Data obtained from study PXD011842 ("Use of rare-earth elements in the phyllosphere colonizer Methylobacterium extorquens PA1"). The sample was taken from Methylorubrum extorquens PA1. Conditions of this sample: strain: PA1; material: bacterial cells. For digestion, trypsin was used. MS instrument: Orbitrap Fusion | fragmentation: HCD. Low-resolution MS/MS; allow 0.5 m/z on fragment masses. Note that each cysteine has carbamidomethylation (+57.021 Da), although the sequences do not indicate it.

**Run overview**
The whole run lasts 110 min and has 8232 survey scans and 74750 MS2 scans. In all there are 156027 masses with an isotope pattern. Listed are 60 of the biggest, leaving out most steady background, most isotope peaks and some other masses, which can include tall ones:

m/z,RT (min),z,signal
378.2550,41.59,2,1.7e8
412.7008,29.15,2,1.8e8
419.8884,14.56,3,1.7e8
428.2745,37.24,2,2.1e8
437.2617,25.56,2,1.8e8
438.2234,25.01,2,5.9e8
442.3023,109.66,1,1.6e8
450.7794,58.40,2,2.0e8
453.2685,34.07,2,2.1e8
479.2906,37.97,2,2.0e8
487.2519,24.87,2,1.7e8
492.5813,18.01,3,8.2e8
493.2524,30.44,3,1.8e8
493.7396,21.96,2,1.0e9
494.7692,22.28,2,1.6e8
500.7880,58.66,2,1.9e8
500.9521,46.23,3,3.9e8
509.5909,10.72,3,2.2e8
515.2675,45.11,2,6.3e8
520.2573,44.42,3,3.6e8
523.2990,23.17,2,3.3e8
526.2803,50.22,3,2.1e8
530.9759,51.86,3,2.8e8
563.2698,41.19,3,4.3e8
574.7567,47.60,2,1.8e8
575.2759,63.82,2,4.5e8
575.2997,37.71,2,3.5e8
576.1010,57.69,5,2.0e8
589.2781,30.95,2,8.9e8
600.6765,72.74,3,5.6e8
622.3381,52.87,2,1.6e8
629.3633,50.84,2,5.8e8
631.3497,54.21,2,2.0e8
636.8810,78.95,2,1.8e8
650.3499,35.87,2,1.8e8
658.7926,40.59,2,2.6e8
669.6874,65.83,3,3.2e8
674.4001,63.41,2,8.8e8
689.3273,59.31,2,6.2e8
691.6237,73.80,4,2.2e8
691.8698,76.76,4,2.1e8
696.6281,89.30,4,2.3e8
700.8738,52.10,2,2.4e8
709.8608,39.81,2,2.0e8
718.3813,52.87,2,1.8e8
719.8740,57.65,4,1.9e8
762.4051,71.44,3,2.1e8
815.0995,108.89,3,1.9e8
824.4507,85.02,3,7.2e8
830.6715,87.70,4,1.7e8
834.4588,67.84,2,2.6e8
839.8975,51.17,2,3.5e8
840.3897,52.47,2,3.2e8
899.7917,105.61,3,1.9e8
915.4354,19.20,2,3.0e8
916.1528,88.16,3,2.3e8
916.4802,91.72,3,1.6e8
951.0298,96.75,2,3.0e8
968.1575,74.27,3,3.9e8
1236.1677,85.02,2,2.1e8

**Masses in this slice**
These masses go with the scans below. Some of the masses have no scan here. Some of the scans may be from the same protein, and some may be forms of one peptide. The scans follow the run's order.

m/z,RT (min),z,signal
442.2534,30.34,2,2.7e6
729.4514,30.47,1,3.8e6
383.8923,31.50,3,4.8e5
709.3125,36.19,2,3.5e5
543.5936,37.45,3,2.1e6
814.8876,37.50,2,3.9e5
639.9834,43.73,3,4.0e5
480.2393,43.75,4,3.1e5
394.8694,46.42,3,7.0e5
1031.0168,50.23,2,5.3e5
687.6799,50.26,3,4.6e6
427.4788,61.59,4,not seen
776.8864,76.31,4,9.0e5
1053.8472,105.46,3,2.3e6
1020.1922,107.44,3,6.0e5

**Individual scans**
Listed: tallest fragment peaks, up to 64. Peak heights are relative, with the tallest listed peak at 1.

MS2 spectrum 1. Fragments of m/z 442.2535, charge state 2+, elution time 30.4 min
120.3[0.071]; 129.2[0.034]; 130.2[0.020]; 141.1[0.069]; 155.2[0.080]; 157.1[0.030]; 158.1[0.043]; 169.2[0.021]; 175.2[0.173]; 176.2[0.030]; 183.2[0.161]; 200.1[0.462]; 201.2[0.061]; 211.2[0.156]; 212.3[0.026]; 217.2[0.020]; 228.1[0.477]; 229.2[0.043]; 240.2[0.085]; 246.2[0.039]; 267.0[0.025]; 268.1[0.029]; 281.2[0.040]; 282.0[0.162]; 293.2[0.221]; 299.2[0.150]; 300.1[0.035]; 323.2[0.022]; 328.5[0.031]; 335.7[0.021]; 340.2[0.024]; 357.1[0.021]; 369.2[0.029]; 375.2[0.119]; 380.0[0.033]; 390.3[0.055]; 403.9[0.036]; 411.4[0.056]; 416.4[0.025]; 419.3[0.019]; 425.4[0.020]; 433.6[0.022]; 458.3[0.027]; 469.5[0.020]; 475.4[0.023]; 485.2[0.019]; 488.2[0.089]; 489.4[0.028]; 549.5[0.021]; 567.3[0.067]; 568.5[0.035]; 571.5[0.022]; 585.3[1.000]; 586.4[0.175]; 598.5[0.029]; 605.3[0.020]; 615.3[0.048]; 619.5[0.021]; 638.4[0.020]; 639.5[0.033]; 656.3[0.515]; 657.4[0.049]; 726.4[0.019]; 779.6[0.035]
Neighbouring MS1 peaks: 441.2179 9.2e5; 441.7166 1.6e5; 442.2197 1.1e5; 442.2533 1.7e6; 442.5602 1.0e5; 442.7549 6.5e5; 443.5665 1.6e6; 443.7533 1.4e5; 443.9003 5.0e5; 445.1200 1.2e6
Assignment: NLAPIAER
Confidence in the match: 98%
Also possible: none close
Source protein: SapC family protein (KEC54_13510, A0AAX3WLK2, Methylorubrum extorquens)
Labelled peaks: {"585.3": "y5", "656.3": "y6", "228.1": "b2", "200.1": "a2", "293.2": "y5²⁺", "586.4": "y5 13C", "175.2": "y1", "282.0": "b3-NH3", "211.2": "b2-NH3", "299.2": "b3", "375.2": "y3", "488.2": "y4", "567.3": "y5-H2O", "657.4": "y6 13C", "158.1": "y1-NH3", "281.2": "b3-H2O", "157.1": "y1-H2O", "489.4": "y4 13C", "638.4": "y6-H2O"}

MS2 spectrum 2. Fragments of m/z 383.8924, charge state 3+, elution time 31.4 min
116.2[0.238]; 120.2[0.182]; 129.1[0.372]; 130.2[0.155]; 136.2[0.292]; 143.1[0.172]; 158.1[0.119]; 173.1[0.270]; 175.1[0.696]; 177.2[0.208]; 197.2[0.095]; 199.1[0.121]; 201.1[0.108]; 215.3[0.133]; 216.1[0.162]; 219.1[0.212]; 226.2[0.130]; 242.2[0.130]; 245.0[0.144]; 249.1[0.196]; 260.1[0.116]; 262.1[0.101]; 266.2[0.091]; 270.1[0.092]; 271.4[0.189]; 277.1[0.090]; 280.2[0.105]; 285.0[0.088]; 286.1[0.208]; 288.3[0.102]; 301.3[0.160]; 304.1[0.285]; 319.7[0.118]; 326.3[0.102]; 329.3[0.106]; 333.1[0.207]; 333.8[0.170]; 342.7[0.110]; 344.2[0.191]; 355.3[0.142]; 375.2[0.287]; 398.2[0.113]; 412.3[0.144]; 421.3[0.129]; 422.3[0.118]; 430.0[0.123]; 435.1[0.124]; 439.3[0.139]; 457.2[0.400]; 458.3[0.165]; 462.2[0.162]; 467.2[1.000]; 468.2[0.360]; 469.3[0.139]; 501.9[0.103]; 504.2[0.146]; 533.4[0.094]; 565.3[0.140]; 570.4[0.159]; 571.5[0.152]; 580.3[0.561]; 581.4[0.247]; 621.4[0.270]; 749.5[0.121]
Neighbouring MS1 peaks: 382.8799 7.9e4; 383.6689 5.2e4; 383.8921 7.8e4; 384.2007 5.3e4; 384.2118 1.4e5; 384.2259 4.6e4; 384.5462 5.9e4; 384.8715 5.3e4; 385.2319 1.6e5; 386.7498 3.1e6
Assignment: SKQLLIYER
Confidence in the match: 99%
Also possible: none close
Source protein: SapC family protein (KEC54_13510, A0AAX3WLK2, Methylorubrum extorquens)
Labelled peaks: {"467.2": "y3", "175.1": "y1", "580.3": "y4", "457.2": "b4", "468.2": "y3 13C", "136.2": "imm(Y)", "304.1": "y2", "581.4": "y4 13C", "286.1": "y2-H2O or b5²⁺", "344.2": "b3", "458.3": "b4 13C", "216.1": "b2", "570.4": "b5", "439.3": "b4-H2O", "199.1": "b2-NH3", "158.1": "y1-NH3"}

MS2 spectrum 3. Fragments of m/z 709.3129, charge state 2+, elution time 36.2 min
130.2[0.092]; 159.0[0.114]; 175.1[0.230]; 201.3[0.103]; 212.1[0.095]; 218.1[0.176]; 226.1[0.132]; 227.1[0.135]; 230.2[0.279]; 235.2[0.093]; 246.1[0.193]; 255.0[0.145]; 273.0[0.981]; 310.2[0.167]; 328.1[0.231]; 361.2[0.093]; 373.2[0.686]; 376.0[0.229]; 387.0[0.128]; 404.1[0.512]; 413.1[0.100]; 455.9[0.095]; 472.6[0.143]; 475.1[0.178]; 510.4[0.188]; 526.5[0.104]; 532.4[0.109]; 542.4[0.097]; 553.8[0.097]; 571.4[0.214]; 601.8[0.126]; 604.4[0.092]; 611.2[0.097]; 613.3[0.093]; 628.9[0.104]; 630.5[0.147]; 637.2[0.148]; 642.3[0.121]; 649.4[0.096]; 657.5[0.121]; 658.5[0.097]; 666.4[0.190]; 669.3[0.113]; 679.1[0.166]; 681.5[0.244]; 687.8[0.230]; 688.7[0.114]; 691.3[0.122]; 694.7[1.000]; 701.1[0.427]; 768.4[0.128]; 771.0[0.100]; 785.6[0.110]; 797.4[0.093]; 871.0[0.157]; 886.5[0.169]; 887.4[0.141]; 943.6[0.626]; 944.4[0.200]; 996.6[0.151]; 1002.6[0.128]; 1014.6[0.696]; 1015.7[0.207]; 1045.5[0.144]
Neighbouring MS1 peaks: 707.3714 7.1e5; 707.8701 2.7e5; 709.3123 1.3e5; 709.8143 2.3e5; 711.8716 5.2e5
Assignment: [Carbamyl]-DNMAGTQFHPEK
Confidence in the match: 85%
Also possible: none close
Source protein: Imidazole glycerol phosphate synthase subunit HisH (hisH, A0A2N9ARJ9, Methylorubrum extorquens)
Labelled peaks: {"273.0": "b2", "1014.6": "y9", "373.2": "y3", "943.6": "y8", "404.1": "b3", "1015.7": "y9 13C", "944.4": "y8 13C", "510.4": "y4", "475.1": "b4", "886.5": "y7", "630.5": "y11²⁺", "1045.5": "b9", "768.4": "y6-NH3", "657.5": "y5", "159.0": "b1", "130.2": "y1-NH3"}

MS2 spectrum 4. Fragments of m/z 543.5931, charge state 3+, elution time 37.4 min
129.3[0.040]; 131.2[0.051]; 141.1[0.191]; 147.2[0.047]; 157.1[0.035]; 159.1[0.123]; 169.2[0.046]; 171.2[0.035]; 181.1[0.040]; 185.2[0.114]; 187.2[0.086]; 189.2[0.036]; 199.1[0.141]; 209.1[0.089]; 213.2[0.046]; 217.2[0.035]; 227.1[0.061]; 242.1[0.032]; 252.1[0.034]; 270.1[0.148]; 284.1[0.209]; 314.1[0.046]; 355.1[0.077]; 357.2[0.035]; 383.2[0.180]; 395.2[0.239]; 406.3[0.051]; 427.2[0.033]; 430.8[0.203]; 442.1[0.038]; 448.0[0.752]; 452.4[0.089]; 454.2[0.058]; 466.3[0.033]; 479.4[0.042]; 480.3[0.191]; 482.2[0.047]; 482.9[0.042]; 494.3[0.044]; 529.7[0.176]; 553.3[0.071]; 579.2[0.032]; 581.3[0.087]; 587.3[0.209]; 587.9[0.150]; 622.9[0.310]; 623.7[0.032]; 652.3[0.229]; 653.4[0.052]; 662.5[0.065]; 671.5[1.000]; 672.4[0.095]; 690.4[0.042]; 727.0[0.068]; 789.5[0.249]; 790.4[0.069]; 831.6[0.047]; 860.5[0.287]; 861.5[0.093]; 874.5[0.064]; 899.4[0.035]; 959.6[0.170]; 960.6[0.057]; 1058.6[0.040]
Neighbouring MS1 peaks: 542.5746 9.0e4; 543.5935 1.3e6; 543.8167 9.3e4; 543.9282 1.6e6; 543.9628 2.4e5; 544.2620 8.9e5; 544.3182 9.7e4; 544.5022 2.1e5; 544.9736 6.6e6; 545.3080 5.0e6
Assignment: ASEPADVVAHAEYGGR
Confidence in the match: 99%
Also possible: none close
Source protein: Imidazole glycerol phosphate synthase subunit HisH (hisH, A0A2N9ARJ9, Methylorubrum extorquens)
Labelled peaks: {"671.5": "y13²⁺", "448.0": "y13³⁺", "622.9": "y12²⁺", "860.5": "y8", "789.5": "y7", "395.2": "y7²⁺", "652.3": "y6", "587.3": "y11²⁺", "430.8": "y8²⁺", "480.3": "y9²⁺ or b10-H2O²⁺", "141.1": "b2-H2O", "529.7": "y10²⁺", "959.6": "y9", "270.1": "b3-H2O", "159.1": "b2", "861.5": "y8 13C", "452.4": "y4", "581.3": "y5", "553.3": "b6-H2O", "790.4": "y7 13C", "960.6": "y9 13C", "653.4": "y6 13C", "131.2": "a2", "1058.6": "y10"}

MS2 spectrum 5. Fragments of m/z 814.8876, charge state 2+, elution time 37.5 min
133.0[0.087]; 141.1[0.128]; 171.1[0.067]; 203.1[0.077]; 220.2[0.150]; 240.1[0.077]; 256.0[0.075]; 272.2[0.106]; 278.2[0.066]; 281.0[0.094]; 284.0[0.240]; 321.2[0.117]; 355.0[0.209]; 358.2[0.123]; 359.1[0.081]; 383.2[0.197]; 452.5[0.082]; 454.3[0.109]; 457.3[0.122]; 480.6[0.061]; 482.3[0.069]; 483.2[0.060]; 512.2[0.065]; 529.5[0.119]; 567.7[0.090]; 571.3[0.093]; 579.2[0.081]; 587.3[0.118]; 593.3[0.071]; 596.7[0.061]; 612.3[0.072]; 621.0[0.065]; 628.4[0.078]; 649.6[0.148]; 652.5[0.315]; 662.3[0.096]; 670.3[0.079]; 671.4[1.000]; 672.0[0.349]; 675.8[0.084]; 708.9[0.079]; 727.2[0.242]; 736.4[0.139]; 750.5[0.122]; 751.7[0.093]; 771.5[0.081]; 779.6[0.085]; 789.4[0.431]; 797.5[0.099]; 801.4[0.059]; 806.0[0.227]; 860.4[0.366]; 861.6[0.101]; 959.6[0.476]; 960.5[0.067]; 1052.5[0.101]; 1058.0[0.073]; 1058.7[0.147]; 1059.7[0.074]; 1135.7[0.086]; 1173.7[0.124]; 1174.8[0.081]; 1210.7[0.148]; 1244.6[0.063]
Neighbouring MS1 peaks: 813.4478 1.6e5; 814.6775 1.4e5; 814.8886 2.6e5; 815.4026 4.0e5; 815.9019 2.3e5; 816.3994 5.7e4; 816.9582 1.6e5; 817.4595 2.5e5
Same neutral mass as scan 4, in a different charge state and at about the same time. The peaks in common include scan 4's y4, y6, y7, y8, y9, y10 and y11²⁺.
Assignment: ASEPADVVAHAEYGGR
Confidence in the match: 99%
Also possible: none close
Source protein: Imidazole glycerol phosphate synthase subunit HisH (hisH, A0A2N9ARJ9, Methylorubrum extorquens)
Labelled peaks: {"959.6": "y9", "789.4": "y7", "860.4": "y8", "652.5": "y6", "806.0": "p-H2O²⁺", "1058.7": "y10", "141.1": "b2-H2O", "1173.7": "y11", "587.3": "y11²⁺", "272.2": "y3-NH3", "861.6": "y8 13C", "571.3": "b6", "779.6": "y15²⁺", "452.5": "y4", "771.5": "y7-H2O", "1174.8": "y11 13C", "670.3": "b7", "1059.7": "y10 13C", "960.5": "y9 13C", "1244.6": "y12"}

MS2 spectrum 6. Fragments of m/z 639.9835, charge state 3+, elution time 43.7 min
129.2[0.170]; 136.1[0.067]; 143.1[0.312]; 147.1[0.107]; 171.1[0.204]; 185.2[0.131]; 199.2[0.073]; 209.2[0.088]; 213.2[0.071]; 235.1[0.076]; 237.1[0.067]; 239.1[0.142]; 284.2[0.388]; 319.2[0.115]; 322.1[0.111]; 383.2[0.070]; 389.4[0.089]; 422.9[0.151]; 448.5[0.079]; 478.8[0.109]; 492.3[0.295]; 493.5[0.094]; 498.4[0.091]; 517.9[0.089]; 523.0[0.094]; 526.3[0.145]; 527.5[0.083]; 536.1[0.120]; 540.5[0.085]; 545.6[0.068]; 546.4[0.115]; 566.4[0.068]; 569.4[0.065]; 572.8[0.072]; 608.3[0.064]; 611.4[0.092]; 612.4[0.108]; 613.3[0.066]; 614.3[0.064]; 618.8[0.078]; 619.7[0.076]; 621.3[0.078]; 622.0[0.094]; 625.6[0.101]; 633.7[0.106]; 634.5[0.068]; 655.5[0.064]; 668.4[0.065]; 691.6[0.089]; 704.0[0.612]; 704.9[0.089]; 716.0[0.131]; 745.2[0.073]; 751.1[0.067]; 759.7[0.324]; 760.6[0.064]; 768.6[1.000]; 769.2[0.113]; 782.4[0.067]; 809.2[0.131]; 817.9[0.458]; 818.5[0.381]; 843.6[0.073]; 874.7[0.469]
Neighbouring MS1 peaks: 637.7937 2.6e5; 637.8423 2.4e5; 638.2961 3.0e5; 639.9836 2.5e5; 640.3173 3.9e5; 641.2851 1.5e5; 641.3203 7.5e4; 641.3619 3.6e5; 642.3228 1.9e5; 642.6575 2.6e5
Assignment: GLLVEGEWHDKGYDTAK
Confidence in the match: 99%
Also possible: none close
Source protein: Glutathione S-transferase family protein (KEC54_12705, A0AAX3WPB7, Methylorubrum extorquens)
Labelled peaks: {"768.6": "y13²⁺", "704.0": "y12²⁺", "874.7": "y15²⁺", "817.9": "y14²⁺", "284.2": "b3", "143.1": "a2", "171.1": "b2", "129.2": "y1-H2O", "319.2": "y3", "147.1": "y1", "517.9": "y9²⁺", "383.2": "b4", "136.1": "imm(Y)", "782.4": "y7", "569.4": "b6"}

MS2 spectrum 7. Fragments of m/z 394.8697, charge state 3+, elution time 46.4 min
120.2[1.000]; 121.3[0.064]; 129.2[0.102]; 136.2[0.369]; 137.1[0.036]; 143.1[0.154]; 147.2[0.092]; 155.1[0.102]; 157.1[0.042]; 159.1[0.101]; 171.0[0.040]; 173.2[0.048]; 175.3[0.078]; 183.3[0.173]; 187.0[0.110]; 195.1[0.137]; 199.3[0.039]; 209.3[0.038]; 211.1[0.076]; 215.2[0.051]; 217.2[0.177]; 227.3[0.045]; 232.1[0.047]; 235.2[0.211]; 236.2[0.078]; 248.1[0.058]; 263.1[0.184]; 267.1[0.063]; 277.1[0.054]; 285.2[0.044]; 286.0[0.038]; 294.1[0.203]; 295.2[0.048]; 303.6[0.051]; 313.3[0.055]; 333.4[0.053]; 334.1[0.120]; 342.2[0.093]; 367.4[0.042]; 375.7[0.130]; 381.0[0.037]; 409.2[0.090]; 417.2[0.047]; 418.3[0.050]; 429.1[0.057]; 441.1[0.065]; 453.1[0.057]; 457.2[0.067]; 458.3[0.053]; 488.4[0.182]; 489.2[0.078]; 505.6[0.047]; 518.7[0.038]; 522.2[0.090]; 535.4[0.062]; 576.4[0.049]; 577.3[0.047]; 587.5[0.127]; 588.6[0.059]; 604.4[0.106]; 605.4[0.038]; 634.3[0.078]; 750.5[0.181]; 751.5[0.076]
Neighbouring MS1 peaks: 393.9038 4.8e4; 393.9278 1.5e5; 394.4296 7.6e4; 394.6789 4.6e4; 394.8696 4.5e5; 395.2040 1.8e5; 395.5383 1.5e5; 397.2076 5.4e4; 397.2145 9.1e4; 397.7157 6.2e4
Assignment: FDAVYVGHFK
Confidence in the match: 99%
Also possible: none close
Source protein: Glutathione S-transferase family protein (KEC54_12705, A0AAX3WPB7, Methylorubrum extorquens)
Labelled peaks: {"120.2": "imm(F)", "136.2": "imm(Y)", "235.2": "a2", "294.1": "y2 or y5²⁺", "263.1": "b2", "488.4": "y4", "750.5": "y6", "375.7": "y6²⁺", "587.5": "y5", "334.1": "b3", "129.2": "y1-H2O", "147.2": "y1", "751.5": "y6 13C", "588.6": "y5 13C"}

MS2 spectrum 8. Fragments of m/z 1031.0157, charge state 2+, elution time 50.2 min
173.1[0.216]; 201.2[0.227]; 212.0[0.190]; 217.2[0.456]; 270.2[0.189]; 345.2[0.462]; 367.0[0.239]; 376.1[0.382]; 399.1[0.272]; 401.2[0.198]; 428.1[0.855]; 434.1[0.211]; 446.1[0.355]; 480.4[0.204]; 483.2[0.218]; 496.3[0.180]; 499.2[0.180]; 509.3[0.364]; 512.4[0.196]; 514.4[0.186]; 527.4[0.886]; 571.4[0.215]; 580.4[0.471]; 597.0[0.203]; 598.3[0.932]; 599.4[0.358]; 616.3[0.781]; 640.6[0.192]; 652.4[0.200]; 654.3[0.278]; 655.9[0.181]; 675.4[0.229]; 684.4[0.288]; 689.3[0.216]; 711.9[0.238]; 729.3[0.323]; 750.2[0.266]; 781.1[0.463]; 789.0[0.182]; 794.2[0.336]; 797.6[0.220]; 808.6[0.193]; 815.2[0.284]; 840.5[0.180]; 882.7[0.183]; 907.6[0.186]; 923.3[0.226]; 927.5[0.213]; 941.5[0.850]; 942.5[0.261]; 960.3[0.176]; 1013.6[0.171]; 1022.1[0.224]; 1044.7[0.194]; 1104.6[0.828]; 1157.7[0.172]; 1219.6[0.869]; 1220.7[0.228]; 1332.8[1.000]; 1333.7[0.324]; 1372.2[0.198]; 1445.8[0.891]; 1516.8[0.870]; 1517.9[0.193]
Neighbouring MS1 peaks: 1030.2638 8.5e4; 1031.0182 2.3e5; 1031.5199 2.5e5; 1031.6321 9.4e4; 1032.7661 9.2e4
Assignment: SEQTVAIIDYGSGNLHSAAK
Confidence in the match: 99%
Also possible: none close
Source protein: Imidazole glycerol phosphate synthase subunit HisH (hisH, A0A2N9ARJ9, Methylorubrum extorquens)
Labelled peaks: {"1332.8": "y13", "598.3": "b6-H2O", "1445.8": "y14", "527.4": "b5-H2O", "1516.8": "y15", "1219.6": "y12", "428.1": "b4-H2O", "941.5": "y10", "1104.6": "y11", "616.3": "b6", "345.2": "b3", "217.2": "b2", "376.1": "y4", "599.4": "b6-H2O 13C", "446.1": "b4", "1333.7": "y13 13C", "729.3": "b7", "942.5": "y10 13C", "1220.7": "y12 13C", "923.3": "y18²⁺", "1022.1": "p-H2O²⁺", "797.6": "y8", "808.6": "y16²⁺", "1517.9": "y15 13C", "496.3": "y5-NH3"}

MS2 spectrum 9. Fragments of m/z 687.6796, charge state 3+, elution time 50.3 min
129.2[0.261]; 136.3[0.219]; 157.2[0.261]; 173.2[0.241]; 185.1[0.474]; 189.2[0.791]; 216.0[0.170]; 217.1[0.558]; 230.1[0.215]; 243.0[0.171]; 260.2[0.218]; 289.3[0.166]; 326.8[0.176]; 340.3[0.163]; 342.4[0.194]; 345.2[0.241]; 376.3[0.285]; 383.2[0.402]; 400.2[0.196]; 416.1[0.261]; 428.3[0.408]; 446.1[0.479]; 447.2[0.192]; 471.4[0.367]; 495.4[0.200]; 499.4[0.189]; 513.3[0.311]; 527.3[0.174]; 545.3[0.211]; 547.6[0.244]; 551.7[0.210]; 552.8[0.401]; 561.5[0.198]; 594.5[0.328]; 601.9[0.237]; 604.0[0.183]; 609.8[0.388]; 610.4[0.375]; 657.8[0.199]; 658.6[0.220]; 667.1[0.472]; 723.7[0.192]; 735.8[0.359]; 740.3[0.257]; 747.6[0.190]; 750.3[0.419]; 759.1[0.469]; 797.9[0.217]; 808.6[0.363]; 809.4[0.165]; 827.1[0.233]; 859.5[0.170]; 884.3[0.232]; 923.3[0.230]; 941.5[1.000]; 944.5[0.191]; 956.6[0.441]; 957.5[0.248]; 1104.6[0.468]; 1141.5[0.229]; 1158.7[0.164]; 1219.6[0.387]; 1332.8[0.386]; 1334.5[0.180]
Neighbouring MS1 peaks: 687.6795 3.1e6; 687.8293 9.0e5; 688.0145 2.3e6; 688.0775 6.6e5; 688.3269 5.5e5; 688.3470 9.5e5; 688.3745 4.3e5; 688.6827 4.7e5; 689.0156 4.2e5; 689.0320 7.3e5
Same neutral mass as scan 8, in a different charge state and at about the same time. Shared peaks include that scan's b3, y4, y10, y11, y12, y13, y16²⁺ and y18²⁺.
Assignment: SEQTVAIIDYGSGNLHSAAK
Confidence in the match: 99%
Also possible: none close
Source protein: Imidazole glycerol phosphate synthase subunit HisH (hisH, A0A2N9ARJ9, Methylorubrum extorquens)
Labelled peaks: {"941.5": "y10", "189.2": "a2", "217.1": "b2", "667.1": "y13²⁺", "759.1": "y15²⁺", "1104.6": "y11", "428.3": "b4-H2O", "552.8": "y11²⁺", "1219.6": "y12", "1332.8": "y13", "610.4": "y12²⁺", "471.4": "y10²⁺", "808.6": "y16²⁺", "513.3": "y5", "376.3": "y4", "129.2": "y1-H2O", "740.3": "y7", "173.2": "b3²⁺", "345.2": "b3", "923.3": "y18²⁺", "545.3": "b5", "495.4": "y5-H2O", "657.8": "y13-H2O²⁺", "723.7": "y14²⁺", "527.3": "b5-H2O", "289.3": "y3"}

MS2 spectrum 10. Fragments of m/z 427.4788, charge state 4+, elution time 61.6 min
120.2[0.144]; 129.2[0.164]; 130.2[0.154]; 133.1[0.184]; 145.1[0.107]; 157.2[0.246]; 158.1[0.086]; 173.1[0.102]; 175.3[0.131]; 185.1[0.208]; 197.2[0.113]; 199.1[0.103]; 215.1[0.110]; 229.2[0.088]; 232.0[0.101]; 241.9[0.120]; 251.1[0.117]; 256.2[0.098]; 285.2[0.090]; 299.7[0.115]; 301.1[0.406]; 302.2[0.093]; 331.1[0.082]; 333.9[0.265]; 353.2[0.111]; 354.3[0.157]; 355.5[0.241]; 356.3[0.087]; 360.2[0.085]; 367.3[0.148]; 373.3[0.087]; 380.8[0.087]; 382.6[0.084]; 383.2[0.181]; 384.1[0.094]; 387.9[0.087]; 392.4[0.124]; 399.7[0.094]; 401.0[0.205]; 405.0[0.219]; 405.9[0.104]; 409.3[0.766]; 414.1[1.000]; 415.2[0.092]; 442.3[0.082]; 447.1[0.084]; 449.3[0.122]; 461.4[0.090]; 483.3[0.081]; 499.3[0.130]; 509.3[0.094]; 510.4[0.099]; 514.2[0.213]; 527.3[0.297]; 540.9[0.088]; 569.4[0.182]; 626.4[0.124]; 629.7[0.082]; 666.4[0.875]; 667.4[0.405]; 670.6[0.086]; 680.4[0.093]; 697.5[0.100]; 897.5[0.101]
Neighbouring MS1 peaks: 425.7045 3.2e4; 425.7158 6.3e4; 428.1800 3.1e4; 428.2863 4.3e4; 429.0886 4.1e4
Assignment: YHLIVALACPWAHR
Confidence in the match: 99%
Also possible: none close
Source protein: Glutathione S-transferase family protein (KEC54_12705, A0AAX3WPB7, Methylorubrum extorquens)
Labelled peaks: {"414.1": "b3", "666.4": "y5", "301.1": "b2", "667.4": "y5 13C", "527.3": "b4", "333.9": "y5²⁺", "569.4": "y4", "383.2": "y3", "499.3": "a4", "626.4": "b5", "449.3": "y7²⁺", "897.5": "y7", "697.5": "b6", "509.3": "b4-H2O", "415.2": "b3 13C"}

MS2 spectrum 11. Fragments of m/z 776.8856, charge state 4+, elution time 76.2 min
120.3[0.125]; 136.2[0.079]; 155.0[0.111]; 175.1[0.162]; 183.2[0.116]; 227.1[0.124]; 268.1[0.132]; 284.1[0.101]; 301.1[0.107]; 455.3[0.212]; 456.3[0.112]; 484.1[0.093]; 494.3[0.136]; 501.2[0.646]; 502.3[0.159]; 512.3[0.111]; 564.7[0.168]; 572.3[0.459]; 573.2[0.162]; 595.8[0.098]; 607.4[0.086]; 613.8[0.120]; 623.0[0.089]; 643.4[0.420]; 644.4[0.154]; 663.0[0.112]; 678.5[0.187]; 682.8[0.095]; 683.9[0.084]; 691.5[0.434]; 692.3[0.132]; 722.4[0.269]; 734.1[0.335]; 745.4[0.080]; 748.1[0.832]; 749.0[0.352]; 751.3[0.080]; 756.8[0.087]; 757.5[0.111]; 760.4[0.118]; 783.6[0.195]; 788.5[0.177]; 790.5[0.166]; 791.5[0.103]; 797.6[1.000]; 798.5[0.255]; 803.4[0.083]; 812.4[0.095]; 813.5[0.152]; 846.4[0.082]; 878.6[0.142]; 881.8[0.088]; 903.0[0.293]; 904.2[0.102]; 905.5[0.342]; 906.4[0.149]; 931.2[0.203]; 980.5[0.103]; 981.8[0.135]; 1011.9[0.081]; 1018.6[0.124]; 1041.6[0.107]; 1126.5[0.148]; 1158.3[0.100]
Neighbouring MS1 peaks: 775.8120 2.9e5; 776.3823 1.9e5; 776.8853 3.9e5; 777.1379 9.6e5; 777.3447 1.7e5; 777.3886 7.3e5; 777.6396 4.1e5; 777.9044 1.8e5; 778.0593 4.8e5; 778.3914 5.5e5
Assignment: HYYGSHPGINPTGIVPLGPELDFAAPNDR
Confidence in the match: 99%
Also possible: none close
Source protein: Glutathione S-transferase family protein (KEC54_12705, A0AAX3WPB7, Methylorubrum extorquens)
Labelled peaks: {"797.6": "b15²⁺", "748.1": "b14²⁺", "501.2": "y4", "572.3": "y5", "691.5": "b13²⁺", "643.4": "y6", "905.5": "y8", "734.1": "b21³⁺", "931.2": "b18²⁺", "788.5": "b15-H2O²⁺", "790.5": "y7", "175.1": "y1", "573.2": "y5 13C", "502.3": "y4 13C", "644.4": "y6 13C", "906.4": "y8 13C", "1126.5": "b10", "120.3": "imm(F)", "1018.6": "y9", "663.0": "b12²⁺", "301.1": "b2", "791.5": "y7 13C", "1158.3": "b22²⁺", "623.0": "y11²⁺", "756.8": "y14²⁺", "846.4": "b16²⁺", "745.4": "b6", "136.2": "imm(Y)"}

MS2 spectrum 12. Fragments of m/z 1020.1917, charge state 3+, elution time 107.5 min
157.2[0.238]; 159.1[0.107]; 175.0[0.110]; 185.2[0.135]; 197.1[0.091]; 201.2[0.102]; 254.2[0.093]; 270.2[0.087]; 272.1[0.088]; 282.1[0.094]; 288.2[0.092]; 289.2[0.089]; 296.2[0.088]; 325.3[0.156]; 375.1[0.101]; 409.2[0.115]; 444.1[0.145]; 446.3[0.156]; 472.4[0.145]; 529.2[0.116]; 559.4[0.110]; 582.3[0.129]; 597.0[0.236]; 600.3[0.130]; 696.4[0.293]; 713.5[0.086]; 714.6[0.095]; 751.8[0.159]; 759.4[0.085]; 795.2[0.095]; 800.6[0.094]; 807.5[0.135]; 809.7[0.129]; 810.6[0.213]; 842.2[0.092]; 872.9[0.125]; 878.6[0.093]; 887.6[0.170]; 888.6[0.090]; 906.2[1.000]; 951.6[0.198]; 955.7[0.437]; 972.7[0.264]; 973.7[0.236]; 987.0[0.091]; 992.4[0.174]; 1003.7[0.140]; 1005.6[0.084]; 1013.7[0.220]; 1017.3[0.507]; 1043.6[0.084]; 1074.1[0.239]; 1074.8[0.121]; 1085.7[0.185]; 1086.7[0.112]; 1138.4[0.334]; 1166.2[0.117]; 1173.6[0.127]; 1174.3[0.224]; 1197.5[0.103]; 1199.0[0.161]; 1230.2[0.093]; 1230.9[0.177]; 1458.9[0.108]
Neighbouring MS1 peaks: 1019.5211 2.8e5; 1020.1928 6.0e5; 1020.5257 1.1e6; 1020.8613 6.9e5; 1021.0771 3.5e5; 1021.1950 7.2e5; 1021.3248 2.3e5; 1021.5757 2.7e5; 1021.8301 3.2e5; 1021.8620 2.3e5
Assignment: ALSAEQLAELMQADEMELIYLHLASLR
Confidence in the match: 99%
Also possible: none close
Source protein: SapC family protein (KEC54_13510, A0AAX3WLK2, Methylorubrum extorquens)
Labelled peaks: {"906.2": "y23³⁺", "1017.3": "y17²⁺", "1138.4": "y19²⁺", "696.4": "y6", "972.7": "y8", "157.2": "a2 or y1-H2O", "951.6": "y16²⁺", "1085.7": "y9", "887.6": "y15²⁺", "446.3": "y4", "325.3": "b4-H2O", "472.4": "b5", "185.2": "b2", "600.3": "b6", "809.7": "y7", "582.3": "b6-H2O", "1086.7": "y9 13C", "559.4": "y5", "175.0": "y1", "1458.9": "y12", "375.1": "y3", "254.2": "b3-H2O", "1230.2": "y21²⁺", "288.2": "y2", "272.1": "b3", "270.2": "y2-H2O", "713.5": "b7", "759.4": "y19³⁺"}

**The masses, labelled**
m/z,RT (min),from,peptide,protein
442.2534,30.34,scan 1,NLAPIAER,SapC family protein (A0AAX3WLK2)
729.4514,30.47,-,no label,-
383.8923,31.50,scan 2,SKQLLIYER,SapC family protein (A0AAX3WLK2)
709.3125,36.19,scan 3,[Carbamyl]-DNMAGTQFHPEK,hisH
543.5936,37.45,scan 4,ASEPADVVAHAEYGGR,hisH
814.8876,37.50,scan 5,ASEPADVVAHAEYGGR,hisH
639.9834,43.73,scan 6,GLLVEGEWHDKGYDTAK,Glutathione S-transferase family protein (A0AAX3WPB7)
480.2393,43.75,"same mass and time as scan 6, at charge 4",GLLVEGEWHDKGYDTAK,Glutathione S-transferase family protein (A0AAX3WPB7)
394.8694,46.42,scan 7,FDAVYVGHFK,Glutathione S-transferase family protein (A0AAX3WPB7)
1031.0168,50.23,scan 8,SEQTVAIIDYGSGNLHSAAK,hisH
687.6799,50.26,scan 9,SEQTVAIIDYGSGNLHSAAK,hisH
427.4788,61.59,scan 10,YHLIVALACPWAHR,Glutathione S-transferase family protein (A0AAX3WPB7)
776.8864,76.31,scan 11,HYYGSHPGINPTGIVPLGPELDFAAPNDR,Glutathione S-transferase family protein (A0AAX3WPB7)
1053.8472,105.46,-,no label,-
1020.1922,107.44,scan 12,ALSAEQLAELMQADEMELIYLHLASLR,SapC family protein (A0AAX3WLK2)

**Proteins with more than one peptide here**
- Scans 1, 2 and 12: 3 peptides of SapC family protein (KEC54_13510, A0AAX3WLK2, Methylorubrum extorquens). These scans cover residues 2-10 and 205-239 of its 266 residues.
- Scans 3, 4, 5, 8 and 9: 3 peptides of Imidazole glycerol phosphate synthase subunit HisH (hisH, A0A2N9ARJ9, Methylorubrum extorquens). These scans cover residues 169-188, 336-351 and 359-370 of its 387 residues.
- Scans 6, 7, 10 and 11: 4 peptides of Glutathione S-transferase family protein (KEC54_12705, A0AAX3WPB7, Methylorubrum extorquens). These scans cover residues 2-18, 55-68, 249-258 and 295-323 of its 329 residues.